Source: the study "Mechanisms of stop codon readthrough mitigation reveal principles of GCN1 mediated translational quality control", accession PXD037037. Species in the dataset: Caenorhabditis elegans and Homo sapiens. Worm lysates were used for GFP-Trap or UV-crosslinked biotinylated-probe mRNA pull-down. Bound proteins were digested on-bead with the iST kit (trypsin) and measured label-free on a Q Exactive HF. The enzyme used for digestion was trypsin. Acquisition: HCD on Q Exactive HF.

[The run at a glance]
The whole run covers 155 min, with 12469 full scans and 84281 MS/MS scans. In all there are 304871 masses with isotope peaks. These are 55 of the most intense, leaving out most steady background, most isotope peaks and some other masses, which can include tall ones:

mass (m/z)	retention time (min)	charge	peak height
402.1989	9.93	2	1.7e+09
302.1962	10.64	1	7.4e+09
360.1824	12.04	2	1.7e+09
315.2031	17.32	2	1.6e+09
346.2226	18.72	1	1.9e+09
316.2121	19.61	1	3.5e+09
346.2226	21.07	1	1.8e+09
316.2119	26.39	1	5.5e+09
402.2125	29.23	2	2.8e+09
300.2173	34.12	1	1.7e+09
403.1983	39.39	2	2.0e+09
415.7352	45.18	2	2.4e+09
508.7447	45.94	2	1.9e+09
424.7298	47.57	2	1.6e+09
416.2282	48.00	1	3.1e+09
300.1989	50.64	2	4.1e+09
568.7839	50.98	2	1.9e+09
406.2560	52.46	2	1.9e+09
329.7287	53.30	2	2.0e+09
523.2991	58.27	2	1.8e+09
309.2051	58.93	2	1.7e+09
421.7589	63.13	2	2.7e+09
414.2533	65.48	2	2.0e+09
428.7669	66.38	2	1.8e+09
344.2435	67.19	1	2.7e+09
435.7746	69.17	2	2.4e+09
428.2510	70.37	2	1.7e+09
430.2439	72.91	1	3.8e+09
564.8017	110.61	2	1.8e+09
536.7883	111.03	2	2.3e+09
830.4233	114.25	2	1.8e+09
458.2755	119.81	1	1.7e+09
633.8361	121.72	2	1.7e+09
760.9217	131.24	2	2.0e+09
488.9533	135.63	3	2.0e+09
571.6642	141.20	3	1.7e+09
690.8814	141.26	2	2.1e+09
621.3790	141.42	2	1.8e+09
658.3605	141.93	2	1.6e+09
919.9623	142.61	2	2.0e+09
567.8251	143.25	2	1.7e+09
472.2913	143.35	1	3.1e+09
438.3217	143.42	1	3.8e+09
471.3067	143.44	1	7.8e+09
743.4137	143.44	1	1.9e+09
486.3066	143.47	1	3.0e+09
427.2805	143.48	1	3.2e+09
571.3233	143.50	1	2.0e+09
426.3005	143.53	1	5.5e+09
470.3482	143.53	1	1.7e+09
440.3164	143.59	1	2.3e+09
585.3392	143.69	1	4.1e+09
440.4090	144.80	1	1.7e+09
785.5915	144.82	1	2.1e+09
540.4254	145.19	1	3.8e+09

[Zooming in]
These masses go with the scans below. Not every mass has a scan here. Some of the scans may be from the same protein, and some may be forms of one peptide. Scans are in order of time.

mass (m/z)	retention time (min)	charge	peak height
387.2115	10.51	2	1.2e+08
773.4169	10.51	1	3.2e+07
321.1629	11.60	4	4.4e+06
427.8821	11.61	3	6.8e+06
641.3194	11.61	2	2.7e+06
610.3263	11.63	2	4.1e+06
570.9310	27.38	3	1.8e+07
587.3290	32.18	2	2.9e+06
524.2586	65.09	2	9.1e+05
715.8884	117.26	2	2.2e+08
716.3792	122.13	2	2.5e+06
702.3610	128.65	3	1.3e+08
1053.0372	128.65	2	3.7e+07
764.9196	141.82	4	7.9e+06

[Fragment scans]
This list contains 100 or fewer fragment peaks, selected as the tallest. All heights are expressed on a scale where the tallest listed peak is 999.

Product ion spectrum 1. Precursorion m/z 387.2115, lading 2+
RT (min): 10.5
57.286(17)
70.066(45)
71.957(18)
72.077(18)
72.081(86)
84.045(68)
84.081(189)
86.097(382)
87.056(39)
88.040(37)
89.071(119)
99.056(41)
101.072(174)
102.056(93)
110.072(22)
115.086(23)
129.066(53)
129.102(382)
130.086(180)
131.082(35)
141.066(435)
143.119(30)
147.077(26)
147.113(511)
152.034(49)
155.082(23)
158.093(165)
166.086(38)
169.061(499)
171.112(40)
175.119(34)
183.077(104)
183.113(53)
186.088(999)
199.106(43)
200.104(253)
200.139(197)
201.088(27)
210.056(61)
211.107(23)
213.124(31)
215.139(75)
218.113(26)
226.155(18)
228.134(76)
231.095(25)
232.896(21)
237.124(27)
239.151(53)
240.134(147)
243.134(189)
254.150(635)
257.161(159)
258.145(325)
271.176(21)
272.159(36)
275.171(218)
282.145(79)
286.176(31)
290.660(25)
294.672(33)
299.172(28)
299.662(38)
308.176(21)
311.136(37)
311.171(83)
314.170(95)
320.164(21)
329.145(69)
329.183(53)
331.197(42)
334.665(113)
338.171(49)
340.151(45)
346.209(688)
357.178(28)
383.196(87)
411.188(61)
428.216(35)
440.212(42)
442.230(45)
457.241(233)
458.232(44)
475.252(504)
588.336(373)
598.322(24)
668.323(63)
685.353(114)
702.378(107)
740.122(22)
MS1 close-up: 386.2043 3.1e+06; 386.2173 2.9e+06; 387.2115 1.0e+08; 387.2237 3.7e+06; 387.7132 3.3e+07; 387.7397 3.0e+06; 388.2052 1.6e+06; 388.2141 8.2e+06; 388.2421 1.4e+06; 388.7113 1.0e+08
Matches:
1. ANIEAQK, probability 99%
Source protein: Paramyosin (unc-15, P10567)
What each peak is: b2 (186.088) | y3 (346.209) | y1 (147.113) | y4 (475.252) | b2-NH3 (169.061) | imm L/I (86.097) | y1-H2O (129.102) | y5 (588.336) | y2-NH3 (258.145) | int. AQ (200.104) | y4-H2O (457.241) | y2 (275.171) | int. NI-CO (200.139) | int. IE (243.134) | imm K-NH3 (84.081) | y1-NH3 (130.086) | imm Q (101.072) | a2 (158.093) | y2-H2O (257.161) | y6-NH3 (685.353) | y6 (702.378) | int. EA-H2O (183.077) | int. IEA (314.170) | imm E (102.056) | b3-NH3 (282.145) | int. NI (228.134) | int. IE-CO (215.139) | int. EAQ (329.145) | imm E-H2O (84.045) | b4-NH3 (411.188) | y3-NH3 (329.183) | int. IEAQ (442.230) | imm N (87.056) | int. EAQ-H2O (311.136) | b4 (428.216) | y5 2+ (294.672) | int. NIE (357.178) | b3 (299.172) | int. EA (201.088) | a3 (271.176)

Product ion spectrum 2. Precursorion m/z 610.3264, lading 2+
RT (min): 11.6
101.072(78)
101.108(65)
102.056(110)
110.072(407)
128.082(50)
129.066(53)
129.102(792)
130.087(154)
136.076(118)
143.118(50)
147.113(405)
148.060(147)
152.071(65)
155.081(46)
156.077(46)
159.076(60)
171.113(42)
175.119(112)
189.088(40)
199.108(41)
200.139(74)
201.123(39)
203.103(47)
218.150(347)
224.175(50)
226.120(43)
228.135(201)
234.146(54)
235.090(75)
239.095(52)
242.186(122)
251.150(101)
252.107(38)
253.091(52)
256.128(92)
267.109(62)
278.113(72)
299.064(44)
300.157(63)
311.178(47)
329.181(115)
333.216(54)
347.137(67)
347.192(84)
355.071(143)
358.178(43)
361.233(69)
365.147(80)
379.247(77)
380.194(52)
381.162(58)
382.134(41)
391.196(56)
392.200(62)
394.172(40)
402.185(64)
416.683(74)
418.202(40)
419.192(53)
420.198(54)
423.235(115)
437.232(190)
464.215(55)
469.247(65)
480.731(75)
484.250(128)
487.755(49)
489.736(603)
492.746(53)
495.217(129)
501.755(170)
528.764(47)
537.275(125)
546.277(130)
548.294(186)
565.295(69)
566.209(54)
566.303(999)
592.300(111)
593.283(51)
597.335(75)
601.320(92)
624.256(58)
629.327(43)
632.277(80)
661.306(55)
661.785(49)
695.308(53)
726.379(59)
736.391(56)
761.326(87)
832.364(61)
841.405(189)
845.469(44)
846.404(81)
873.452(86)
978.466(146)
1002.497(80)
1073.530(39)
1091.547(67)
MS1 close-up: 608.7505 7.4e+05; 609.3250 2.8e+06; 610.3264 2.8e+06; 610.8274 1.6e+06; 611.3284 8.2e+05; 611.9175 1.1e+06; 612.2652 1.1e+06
Matches:
1. KLHDELHEAK, probability 99%
Source protein: Paramyosin (unc-15, P10567)
What each peak is: y1-H2O (129.102) | y8 2+ (489.736) | imm H (110.072) | y1 (147.113) | y2 (218.150) | b7 2+ (437.232) | y7 (841.405) | b8 2+ (501.755) | y1-NH3 (130.087) | y8 (978.466) | y9 2+ (546.277) | int. LHDE (495.217) | y4 (484.250) | b9 2+ (537.275) | b2 (242.186) | y3-H2O (329.181) | imm E (102.056) | int. LH (251.150) | precursor-H2O 2+ (601.320) | b7 (873.452) | y3 (347.192) | b8 (1002.497) | b3 (379.247) | y5 (597.335) | y8-H2O 2+ (480.731) | y2-H2O (200.139) | b3-H2O (361.233) | y9 (1091.547) | a1 (101.108) | int. HE (267.109) | y6 (726.379) | b6 (736.391) | b8-H2O 2+ (492.746) | int. ELH (380.194) | int. HD (253.091) | b2-H2O (224.175) | b9-NH3 2+ (528.764) | int. HDE (382.134) | y2-NH3 (201.123) | b9 (1073.530)

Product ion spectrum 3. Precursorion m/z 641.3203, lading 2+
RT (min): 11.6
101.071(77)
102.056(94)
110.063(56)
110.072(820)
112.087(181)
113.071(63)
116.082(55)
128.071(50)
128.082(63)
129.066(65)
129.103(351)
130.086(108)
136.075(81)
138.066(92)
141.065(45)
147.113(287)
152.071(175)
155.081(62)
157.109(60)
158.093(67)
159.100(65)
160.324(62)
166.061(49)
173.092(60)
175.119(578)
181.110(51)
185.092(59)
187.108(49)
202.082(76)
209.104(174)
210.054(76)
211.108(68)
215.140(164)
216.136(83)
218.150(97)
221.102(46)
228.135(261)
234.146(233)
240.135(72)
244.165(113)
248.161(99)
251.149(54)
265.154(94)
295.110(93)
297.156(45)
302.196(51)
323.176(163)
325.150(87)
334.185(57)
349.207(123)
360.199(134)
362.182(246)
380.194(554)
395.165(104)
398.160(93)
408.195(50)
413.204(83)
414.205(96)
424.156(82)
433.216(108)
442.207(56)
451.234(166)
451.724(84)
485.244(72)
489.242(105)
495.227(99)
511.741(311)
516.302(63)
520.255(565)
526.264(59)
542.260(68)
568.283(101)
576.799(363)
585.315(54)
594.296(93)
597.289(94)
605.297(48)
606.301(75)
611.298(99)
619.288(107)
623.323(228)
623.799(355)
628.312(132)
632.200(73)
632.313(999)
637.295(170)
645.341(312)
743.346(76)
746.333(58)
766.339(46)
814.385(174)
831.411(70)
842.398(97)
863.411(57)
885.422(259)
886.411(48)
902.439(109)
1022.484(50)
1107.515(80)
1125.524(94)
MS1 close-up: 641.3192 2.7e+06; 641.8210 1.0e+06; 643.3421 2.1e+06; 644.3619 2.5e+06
Matches:
1. ELHAADERANR, probability 99%
Source protein: Paramyosin (unc-15, P10567)
What each peak is: precursor-H2O 2+ (632.313) | imm H (110.072) | y1 (175.119) | y9 2+ (520.255) | b3 (380.194) | y10 2+ (576.799) | y5 (645.341) | y9-NH3 2+ (511.741) | y8-NH3 (885.422) | b3-H2O (362.182) | imm R-NH3 (112.087) | int. HA (209.104) | y7-NH3 (814.385) | b6 (637.295) | b4 (451.234) | a2 (215.140) | y5 2+ (323.176) | y3 (360.199) | y5-NH3 (628.312) | y8 (902.439) | b4-H2O (433.216) | b6-H2O (619.288) | int. HAAD (395.165) | y10-NH3 2+ (568.283) | a1 (102.056) | y8 2+ (451.724) | b10 (1107.515) | y6-NH3 (743.346) | y7 (831.411) | y1-NH3 (158.093) | y4 (516.302) | y1-H2O (157.109) | int. LH (251.149) | int. HA-CO (181.110) | y9-NH3 (1022.484) | b7 (766.339)

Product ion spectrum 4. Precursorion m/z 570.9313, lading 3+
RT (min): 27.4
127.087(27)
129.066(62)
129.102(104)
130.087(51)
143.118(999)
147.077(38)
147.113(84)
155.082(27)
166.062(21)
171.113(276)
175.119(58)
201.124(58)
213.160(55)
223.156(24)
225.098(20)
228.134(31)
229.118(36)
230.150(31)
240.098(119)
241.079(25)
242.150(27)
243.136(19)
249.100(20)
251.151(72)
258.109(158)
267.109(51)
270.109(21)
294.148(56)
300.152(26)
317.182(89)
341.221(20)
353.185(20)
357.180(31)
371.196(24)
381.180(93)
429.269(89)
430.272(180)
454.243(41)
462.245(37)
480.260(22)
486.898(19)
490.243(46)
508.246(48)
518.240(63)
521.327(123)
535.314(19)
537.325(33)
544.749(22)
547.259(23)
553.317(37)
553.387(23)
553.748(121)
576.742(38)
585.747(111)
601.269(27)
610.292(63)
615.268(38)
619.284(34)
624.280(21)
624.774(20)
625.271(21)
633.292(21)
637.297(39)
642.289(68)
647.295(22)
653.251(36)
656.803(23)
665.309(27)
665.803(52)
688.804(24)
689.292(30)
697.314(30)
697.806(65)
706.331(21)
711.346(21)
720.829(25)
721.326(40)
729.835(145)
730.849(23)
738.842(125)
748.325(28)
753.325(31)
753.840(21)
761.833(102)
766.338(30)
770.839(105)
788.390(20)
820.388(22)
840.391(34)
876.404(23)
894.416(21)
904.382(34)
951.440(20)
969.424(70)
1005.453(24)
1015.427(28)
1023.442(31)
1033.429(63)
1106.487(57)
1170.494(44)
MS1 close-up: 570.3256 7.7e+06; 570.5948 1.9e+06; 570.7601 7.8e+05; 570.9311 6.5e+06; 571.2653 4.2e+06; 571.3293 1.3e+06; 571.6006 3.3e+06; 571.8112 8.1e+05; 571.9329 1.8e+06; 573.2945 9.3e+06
Matches:
1. AVEQLHEEQEHSM[+15.9949]K, probability 99%
Source protein: Paramyosin (unc-15, P10567)
What each peak is: a2 (143.118) | b2 (171.113) | int. EQ (258.109) | y12-CH4SO 2+ (738.842) | y9-CH4SO 2+ (553.748) | int. EQ-H2O (240.098) | y9 2+ (585.747) | y12 2+ (770.839) | y1-H2O (129.102) | y12-H2O 2+ (761.833) | y3 (381.180) | y3-CH4SO (317.182) | y1 (147.113) | int. LH (251.151) | y8-CH4SO (969.424) | y10 2+ (642.289) | y11-NH3 2+ (697.806) | y4 (518.240) | y10-CH4SO 2+ (610.292) | y8 (1033.429) | int. VE-CO (201.124) | y9-CH4SO (1106.487) | y2 (294.148) | b11 2+ (665.803) | int. HE (267.109) | y1-NH3 (130.087) | y9 (1170.494) | y4-CH4SO (454.243) | y9-H2O 2+ (576.742) | int. VE (229.118) | y7-CH4SO (840.391) | y7 (904.382) | y2-CH4SO (230.150) | y11-H2O 2+ (697.314) | y8-H2O (1015.427) | int. QL (242.150) | b3 (300.152) | int. LH-CO (223.156) | b11-H2O 2+ (656.803) | y6-CH4SO (711.346) | int. HS (225.098) | int. HE-H2O (249.100)

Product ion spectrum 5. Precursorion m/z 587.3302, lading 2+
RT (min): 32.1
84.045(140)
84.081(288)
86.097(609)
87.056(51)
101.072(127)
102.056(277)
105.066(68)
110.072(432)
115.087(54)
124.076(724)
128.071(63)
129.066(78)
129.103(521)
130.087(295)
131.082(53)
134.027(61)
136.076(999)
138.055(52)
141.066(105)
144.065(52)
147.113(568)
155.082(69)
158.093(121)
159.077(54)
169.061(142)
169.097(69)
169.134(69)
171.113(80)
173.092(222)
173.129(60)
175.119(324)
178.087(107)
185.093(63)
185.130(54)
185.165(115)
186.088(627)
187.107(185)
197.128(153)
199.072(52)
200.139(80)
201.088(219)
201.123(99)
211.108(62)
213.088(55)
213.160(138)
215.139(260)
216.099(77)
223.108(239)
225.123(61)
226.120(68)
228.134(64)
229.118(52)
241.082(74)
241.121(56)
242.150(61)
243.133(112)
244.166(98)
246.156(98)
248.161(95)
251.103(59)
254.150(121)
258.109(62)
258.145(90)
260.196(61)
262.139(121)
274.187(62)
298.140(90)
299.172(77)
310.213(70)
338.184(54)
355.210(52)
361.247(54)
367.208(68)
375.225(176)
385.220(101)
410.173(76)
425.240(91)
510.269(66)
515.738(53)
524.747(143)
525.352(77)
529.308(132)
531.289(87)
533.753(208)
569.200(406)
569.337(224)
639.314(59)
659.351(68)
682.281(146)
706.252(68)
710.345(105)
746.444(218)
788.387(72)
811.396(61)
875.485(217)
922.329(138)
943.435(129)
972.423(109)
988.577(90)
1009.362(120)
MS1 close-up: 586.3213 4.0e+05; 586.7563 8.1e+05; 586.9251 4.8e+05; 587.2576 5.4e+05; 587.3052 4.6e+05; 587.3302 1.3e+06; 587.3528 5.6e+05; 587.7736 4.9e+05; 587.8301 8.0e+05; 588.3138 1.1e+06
Relative to scan 1, the neutral mass is about 400.24 Da heavier. Recurring here: that scan's b2, b3 and y1. Shifted by that mass: that scan's y3 to 746.444 (y6 here), y4 to 875.485 (y7 here), y5 to 988.577 (y8 here).
Matches:
1. ANIEAQK[+58.0055]TIK, probability 65%
Source protein: Paramyosin (unc-15, P10567), if the peptide is right
What each peak is: b2 (186.088) | imm L/I (86.097) | y1 (147.113) | y1-H2O (129.103) | y1-NH3 (130.087) | imm K-NH3 (84.081) | imm E (102.056) | y6 (746.444) | y7 (875.485) | b2-NH3 (169.061) | imm E-H2O (84.045) | imm Q (101.072) | a2 (158.093) | y8 (988.577) | b3 (299.172) | y2 (260.196) | y3 (361.247) | imm N (87.056)

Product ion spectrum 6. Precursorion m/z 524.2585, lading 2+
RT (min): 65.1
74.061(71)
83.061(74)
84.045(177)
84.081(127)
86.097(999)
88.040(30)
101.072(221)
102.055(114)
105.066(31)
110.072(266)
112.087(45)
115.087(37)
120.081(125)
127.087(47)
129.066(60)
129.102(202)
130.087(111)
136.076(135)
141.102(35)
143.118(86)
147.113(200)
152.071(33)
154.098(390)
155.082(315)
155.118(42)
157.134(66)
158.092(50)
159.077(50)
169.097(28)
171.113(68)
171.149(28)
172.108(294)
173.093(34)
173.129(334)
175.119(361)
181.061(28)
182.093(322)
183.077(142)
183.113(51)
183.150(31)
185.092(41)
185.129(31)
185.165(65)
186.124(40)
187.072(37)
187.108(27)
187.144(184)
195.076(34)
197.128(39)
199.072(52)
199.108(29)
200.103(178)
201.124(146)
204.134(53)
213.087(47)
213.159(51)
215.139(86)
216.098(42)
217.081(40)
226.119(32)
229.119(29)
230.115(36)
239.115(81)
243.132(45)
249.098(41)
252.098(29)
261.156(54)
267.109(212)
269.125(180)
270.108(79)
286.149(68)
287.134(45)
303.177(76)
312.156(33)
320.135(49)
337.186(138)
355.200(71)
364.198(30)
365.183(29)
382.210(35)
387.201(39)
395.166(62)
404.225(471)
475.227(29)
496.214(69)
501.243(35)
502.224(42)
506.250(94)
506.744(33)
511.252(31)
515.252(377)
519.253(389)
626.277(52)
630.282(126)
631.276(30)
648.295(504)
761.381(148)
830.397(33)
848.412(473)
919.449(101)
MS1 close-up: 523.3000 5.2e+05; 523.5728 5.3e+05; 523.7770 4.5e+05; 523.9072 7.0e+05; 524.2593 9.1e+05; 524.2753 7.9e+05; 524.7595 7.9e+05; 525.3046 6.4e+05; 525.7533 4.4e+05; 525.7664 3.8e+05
Matches:
1. QASLEDTQR, probability 99%
Source protein: Paramyosin (unc-15, P10567)
What each peak is: imm L/I (86.097) | y5 (648.295) | y7 (848.412) | y3 (404.225) | y4 (519.253) | precursor-H2O 2+ (515.252) | y1 (175.119) | int. SL-CO (173.129) | b2-H2O (182.093) | a2 (172.108) | a1 (101.072) | b3-H2O (269.125) | b2 (200.103) | imm E-H2O (84.045) | y6 (761.381) | int. SL (201.124) | b2-NH3 (183.077) | y5-H2O (630.282) | imm E (102.055) | y8 (919.449) | int. LE-CO (215.139) | b3-NH3 (270.108) | y2 (303.177) | imm T (74.061) | y2-NH3 (286.149) | b6-H2O (626.277) | int. DT-H2O (199.072) | int. SL-H2O (183.113) | int. AS (159.077) | y1-NH3 (158.092) | int. LE (243.132) | b3 (287.134) | imm R-NH3 (112.087) | y4-NH3 (502.224) | int. DT (217.081) | y3-NH3 (387.201) | int. TQ (230.115) | b4-H2O (382.210) | y4-H2O (501.243) | y7-H2O (830.397) | b5-H2O (511.252) | imm D (88.040)

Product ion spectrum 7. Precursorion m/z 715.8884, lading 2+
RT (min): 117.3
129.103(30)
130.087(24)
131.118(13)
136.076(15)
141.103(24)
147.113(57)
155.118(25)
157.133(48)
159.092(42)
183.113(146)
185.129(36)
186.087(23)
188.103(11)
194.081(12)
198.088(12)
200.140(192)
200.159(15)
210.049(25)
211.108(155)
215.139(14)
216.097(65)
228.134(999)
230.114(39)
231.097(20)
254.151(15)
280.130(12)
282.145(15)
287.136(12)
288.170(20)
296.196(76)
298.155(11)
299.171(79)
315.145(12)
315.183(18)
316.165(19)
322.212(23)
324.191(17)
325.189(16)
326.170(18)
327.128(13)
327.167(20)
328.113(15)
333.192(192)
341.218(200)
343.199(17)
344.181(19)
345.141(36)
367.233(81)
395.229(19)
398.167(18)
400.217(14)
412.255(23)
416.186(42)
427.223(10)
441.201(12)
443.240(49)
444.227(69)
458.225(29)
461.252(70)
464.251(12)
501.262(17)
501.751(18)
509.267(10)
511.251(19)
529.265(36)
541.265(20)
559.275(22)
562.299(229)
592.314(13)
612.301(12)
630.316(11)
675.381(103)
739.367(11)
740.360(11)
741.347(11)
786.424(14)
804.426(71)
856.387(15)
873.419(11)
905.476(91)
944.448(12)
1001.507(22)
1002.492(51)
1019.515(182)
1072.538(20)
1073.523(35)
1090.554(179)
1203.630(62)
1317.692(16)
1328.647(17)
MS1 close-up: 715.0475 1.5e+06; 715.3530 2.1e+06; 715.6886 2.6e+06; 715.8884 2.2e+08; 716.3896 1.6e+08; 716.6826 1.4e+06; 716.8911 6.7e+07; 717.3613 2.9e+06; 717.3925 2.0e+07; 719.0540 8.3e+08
Matches:
1. LNLANTEITQWK, probability 99%
Source protein: Paramyosin (unc-15, P10567)
What each peak is: b2 (228.134) | y4 (562.299) | b3 (341.218) | a2 (200.140) | y2 (333.192) | y8 (1019.515) | y9 (1090.554) | b2-NH3 (211.108) | y5 (675.381) | y7 (905.476) | int. NLA (299.171) | y6 (804.426) | y3 (461.252) | y3-NH3 (444.227) | int. NT (216.097) | y10 (1203.630) | y1 (147.113) | y8-NH3 (1002.492) | y3-H2O (443.240) | int. LA-CO (157.133) | imm W (159.092) | int. TQ (230.114) | int. LA (185.129) | int. NTE (345.141) | y9-NH3 (1073.523) | y1-H2O (129.103) | int. NTEI (458.225) | y1-NH3 (130.087) | int. AN (186.087) | b4 (412.255) | y8-H2O (1001.507) | int. TE (231.097) | y9-H2O (1072.538) | y2-NH3 (316.165) | b4-NH3 (395.229) | int. TEI (344.181) | y8-NH3 2+ (501.751) | y2-H2O (315.183) | int. TEI-H2O (326.170) | int. ITQ (343.199) | b3-NH3 (324.191) | int. ITQ-H2O (325.189) | y11 (1317.692) | int. IT (215.139) | int. LANT (400.217) | int. NTE-H2O (327.128) | int. QW (315.145) | int. NT-H2O (198.088) | int. ANT (287.136) | int. NT-CO (188.103) | b7-NH3 (739.367) | b5-NH3 (509.267)

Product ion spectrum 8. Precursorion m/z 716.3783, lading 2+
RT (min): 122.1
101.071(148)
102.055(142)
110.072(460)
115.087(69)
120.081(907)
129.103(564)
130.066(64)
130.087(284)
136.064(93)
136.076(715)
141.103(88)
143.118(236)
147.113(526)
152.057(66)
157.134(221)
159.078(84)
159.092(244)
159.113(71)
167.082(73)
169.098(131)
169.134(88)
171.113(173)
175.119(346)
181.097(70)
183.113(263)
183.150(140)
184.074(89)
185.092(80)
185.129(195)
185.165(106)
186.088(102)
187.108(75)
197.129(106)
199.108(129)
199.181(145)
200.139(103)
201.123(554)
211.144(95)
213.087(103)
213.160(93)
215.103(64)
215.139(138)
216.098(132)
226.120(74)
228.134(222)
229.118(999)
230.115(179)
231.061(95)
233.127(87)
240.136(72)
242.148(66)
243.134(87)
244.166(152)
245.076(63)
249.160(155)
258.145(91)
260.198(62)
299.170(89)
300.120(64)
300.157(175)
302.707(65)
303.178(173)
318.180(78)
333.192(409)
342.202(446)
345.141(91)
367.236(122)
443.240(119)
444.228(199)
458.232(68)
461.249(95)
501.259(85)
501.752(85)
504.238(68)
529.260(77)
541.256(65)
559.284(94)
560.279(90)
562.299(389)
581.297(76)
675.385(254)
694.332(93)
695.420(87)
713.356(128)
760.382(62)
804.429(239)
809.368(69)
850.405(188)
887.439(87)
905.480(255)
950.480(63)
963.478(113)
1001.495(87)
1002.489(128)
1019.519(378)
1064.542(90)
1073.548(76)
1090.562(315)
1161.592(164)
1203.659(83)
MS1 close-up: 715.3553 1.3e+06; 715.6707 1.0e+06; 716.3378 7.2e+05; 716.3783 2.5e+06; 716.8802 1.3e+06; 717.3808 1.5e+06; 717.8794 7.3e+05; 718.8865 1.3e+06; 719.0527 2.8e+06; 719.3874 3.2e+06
Against scan 7, this peptide measures about 0.98 Da heavier. Recurring here: scan 7's y2, y3, y4, y5, y6, y7, y8 and y9. Shifted by that mass: scan 7's b2 to 229.118, b3 to 342.202.
Matches:
1. LN[+0.9840]LANTEITQWK, probability 98%
Source protein: Paramyosin (unc-15, P10567)
What each peak is: b2 (229.118) | y1-H2O (129.103) | a2 (201.123) | y1 (147.113) | b3 (342.202) | y2 (333.192) | y4 (562.299) | y8 (1019.519) | y9 (1090.562) | y1-NH3 (130.087) | y7 (905.480) | y5 (675.385) | imm W (159.092) | y6 (804.429) | y3-NH3 (444.228) | int. N[+0.9840]LA (300.157) | imm Q (101.071) | imm E (102.055) | y8-NH3 (1002.489) | y3-H2O (443.240) | y3 (461.249) | int. NTE (345.141) | int. LAN (299.170) | y8-H2O (1001.495) | y8-H2O 2+ (501.259) | y8-NH3 2+ (501.752) | y10 (1203.659) | y9-NH3 (1073.548)

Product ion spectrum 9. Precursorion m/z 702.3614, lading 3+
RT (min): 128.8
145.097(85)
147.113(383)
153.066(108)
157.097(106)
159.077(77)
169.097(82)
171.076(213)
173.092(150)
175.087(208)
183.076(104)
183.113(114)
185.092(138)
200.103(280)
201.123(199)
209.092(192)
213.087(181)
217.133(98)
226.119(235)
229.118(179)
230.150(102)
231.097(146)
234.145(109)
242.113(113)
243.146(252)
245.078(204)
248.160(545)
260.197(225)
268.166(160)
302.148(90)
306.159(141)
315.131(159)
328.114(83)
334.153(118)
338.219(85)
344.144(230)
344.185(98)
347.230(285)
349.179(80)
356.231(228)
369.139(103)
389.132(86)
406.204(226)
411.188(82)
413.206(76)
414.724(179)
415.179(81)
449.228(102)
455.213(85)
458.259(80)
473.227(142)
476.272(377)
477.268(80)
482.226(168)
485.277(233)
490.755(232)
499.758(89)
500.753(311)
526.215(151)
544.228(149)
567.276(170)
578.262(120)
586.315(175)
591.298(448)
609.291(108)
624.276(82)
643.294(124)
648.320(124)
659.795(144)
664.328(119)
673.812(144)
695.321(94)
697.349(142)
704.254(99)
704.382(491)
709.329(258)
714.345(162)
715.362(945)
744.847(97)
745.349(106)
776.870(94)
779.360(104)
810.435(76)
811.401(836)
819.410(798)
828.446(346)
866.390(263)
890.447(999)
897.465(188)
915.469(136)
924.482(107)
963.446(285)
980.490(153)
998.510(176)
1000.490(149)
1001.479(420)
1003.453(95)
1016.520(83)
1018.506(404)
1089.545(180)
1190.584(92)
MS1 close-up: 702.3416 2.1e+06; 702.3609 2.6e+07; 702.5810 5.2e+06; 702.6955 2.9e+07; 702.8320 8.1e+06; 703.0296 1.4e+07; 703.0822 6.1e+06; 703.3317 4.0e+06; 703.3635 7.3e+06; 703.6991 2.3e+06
Matches:
1. NKLETELSTAQADLDEVTK, probability 99%
Source protein: Paramyosin (unc-15, P10567)
What each peak is: y8 (890.447) | b6 (715.362) | y7 (819.410) | y2 (248.160) | y6 (704.382) | y5 (591.298) | y9-NH3 (1001.479) | y9 (1018.506) | y1 (147.113) | y4 (476.272) | b7 (828.446) | y9-H2O 2+ (500.753) | y3 (347.230) | int. AQ (200.103) | b2 (243.146) | b2-NH3 (226.119) | b4 (485.277) | int. DLD (344.144) | b3 (356.231) | int. DE (245.078) | int. LS (201.123) | b8-H2O (897.465) | int. ET-H2O (213.087) | y10 (1089.545) | b7 2+ (414.724) | int. DL (229.118) | b9-H2O (998.510) | b5 (586.315) | int. QAD (315.131) | int. TA (173.092) | y9-H2O (1000.490) | int. ET (231.097) | b6-H2O (697.349) | int. LETE (473.227) | b8 (915.469) | int. LS-H2O (183.113) | y2-H2O (230.150) | y6-NH3 2+ (344.185) | y11 (1190.584) | b9-H2O 2+ (499.758) | b3-H2O (338.219) | int. TA-CO (145.097) | b9 (1016.520) | b6-H2O 2+ (349.179) | y4-H2O (458.259) | b7-H2O (810.435)

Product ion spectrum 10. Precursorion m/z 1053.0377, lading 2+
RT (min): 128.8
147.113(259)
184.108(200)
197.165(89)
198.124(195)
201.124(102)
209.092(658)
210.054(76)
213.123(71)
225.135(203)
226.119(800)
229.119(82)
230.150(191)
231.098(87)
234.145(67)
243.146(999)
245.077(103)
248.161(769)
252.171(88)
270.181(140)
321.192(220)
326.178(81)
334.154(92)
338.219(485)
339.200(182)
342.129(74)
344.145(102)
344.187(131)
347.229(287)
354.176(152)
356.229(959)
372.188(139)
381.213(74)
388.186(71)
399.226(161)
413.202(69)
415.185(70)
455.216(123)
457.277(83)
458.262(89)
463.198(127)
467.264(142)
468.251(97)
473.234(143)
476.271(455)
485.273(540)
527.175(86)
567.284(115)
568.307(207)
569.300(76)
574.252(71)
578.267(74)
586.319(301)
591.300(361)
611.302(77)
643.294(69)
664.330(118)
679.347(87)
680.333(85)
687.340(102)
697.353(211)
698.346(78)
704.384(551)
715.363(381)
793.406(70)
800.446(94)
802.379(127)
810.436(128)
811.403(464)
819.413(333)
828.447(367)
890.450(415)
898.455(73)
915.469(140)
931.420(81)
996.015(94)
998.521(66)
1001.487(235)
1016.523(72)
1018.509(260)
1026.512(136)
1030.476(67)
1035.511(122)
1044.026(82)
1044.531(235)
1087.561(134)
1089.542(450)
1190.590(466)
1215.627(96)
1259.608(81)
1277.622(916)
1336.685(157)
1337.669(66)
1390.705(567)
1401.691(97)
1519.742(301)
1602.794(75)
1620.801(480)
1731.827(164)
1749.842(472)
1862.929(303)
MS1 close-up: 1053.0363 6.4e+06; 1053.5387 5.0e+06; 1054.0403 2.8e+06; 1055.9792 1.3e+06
The same neutral mass as scan 9, in a different charge state and at about the same time. Recurring here: that scan's y4, y5, y6, y7, y8, y9, y10 and y11.
Matches:
1. NKLETELSTAQADLDEVTK, probability 99%
Source protein: Paramyosin (unc-15, P10567)
What each peak is: b2 (243.146) | b3 (356.229) | y12 (1277.622) | b2-NH3 (226.119) | y2 (248.161) | y13 (1390.705) | y6 (704.384) | b4 (485.273) | b3-H2O (338.219) | y15 (1620.801) | y16 (1749.842) | y11 (1190.590) | y4 (476.271) | y10 (1089.542) | y8 (890.450) | b6 (715.363) | b7 (828.447) | y5 (591.300) | y7 (819.413) | y17 (1862.929) | b5 (586.319) | y14 (1519.742) | y3 (347.229) | y9 (1018.509) | y1 (147.113) | y9-NH3 (1001.487) | precursor-NH3 2+ (1044.531) | b6-H2O (697.353) | b5-H2O (568.307) | b2-H2O (225.135) | y2-H2O (230.150) | b3-NH3 (339.200) | y16-H2O (1731.827) | b4-H2O (467.264) | b8 (915.469) | int. TAQA (372.188) | b10 (1087.561) | b7-H2O (810.436) | y7-NH3 (802.379) | int. DE (245.077) | y13-NH3 2+ (687.340) | int. LS (201.124) | int. DLD (344.145) | b13 (1401.691) | b4-NH3 (468.251) | b11 (1215.627) | y18 2+ (996.015) | y4-H2O (458.262) | int. ET (231.098) | a4 (457.277) | precursor-H2O 2+ (1044.026) | int. DL (229.119) | y12-H2O (1259.608) | b6-NH3 (698.346) | b5-NH3 (569.300) | y15-H2O (1602.794) | b8-NH3 (898.455) | b9 (1016.523) | int. STAQ (388.186) | int. ADLD (415.185) | b9-H2O (998.521)

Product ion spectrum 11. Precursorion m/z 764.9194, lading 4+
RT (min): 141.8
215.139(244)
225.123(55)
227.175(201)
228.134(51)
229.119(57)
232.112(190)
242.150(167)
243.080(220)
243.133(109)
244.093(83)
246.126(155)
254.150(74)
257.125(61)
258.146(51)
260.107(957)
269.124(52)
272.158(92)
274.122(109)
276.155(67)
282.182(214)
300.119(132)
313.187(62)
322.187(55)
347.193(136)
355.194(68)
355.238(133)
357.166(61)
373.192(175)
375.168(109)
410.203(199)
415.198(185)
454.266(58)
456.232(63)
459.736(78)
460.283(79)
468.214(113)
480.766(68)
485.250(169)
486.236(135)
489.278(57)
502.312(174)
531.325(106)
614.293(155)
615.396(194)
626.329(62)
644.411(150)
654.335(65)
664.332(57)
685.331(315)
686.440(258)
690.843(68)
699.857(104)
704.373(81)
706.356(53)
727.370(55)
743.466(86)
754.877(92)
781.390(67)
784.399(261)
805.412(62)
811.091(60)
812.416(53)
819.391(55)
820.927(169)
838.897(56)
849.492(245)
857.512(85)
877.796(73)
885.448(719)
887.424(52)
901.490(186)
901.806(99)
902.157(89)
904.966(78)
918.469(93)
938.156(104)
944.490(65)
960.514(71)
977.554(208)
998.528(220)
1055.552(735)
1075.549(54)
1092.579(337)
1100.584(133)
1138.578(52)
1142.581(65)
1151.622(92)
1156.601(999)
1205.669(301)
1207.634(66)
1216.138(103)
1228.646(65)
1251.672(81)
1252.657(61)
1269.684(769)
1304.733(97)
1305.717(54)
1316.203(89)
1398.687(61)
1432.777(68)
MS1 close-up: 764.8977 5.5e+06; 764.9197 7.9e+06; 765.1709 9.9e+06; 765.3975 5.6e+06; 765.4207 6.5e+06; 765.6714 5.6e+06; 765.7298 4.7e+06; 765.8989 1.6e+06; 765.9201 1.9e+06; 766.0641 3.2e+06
Matches:
1. ILQASLEDTQRQLQQVLDQYALAQRK, probability 99%
Source protein: Paramyosin (unc-15, P10567)
What each peak is: b22-NH3 2+ (1269.684) | y9 (1092.579) | y10 (1205.669) | y6 (686.440) | y7 (849.492) | y8 (977.554) | b2 (227.175) | y5 (615.396) | y15 2+ (901.490) | y4 (502.312) | b3 (355.238) | y20 2+ (1216.138) | y11 (1304.733) | y19 2+ (1151.622) | int. ASL (272.158) | y22 2+ (1316.203) | int. ASL-H2O (254.150) | y22 3+ (877.796) | y8-NH3 (960.514) | y8-NH3 2+ (480.766) | y12 (1432.777) | y20-NH3 2+ (1207.634) | int. LQA (313.187) | y20 3+ (811.091) | y8 2+ (489.278) | y9-NH3 (1075.549)

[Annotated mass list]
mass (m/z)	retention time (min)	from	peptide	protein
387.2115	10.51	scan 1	ANIEAQK	unc-15
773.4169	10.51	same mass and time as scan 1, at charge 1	ANIEAQK	unc-15
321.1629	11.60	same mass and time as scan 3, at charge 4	ELHAADERANR	unc-15
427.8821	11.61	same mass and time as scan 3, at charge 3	ELHAADERANR	unc-15
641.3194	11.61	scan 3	ELHAADERANR	unc-15
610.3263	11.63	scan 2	KLHDELHEAK	unc-15
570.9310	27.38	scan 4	AVEQLHEEQEHSM[+15.9949]K	unc-15
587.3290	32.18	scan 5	ANIEAQK[+58.0055]TIK (uncertain)	unc-15, if the peptide is right
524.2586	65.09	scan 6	QASLEDTQR	unc-15
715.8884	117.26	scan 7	LNLANTEITQWK	unc-15
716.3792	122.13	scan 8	LN[+0.9840]LANTEITQWK	unc-15
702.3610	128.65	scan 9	NKLETELSTAQADLDEVTK	unc-15
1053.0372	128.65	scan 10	NKLETELSTAQADLDEVTK	unc-15
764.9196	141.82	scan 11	ILQASLEDTQRQLQQVLDQYALAQRK	unc-15

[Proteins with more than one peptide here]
- Scans 1, 2, 3, 4, 6, 7, 8, 9, 10 and 11: 8 peptides of Paramyosin (unc-15, P10567). These scans cover residues 288-299, 431-440, 563-569, 580-605, 656-685 and 693-706 of its 872 residues. Scan 5 may belong here too.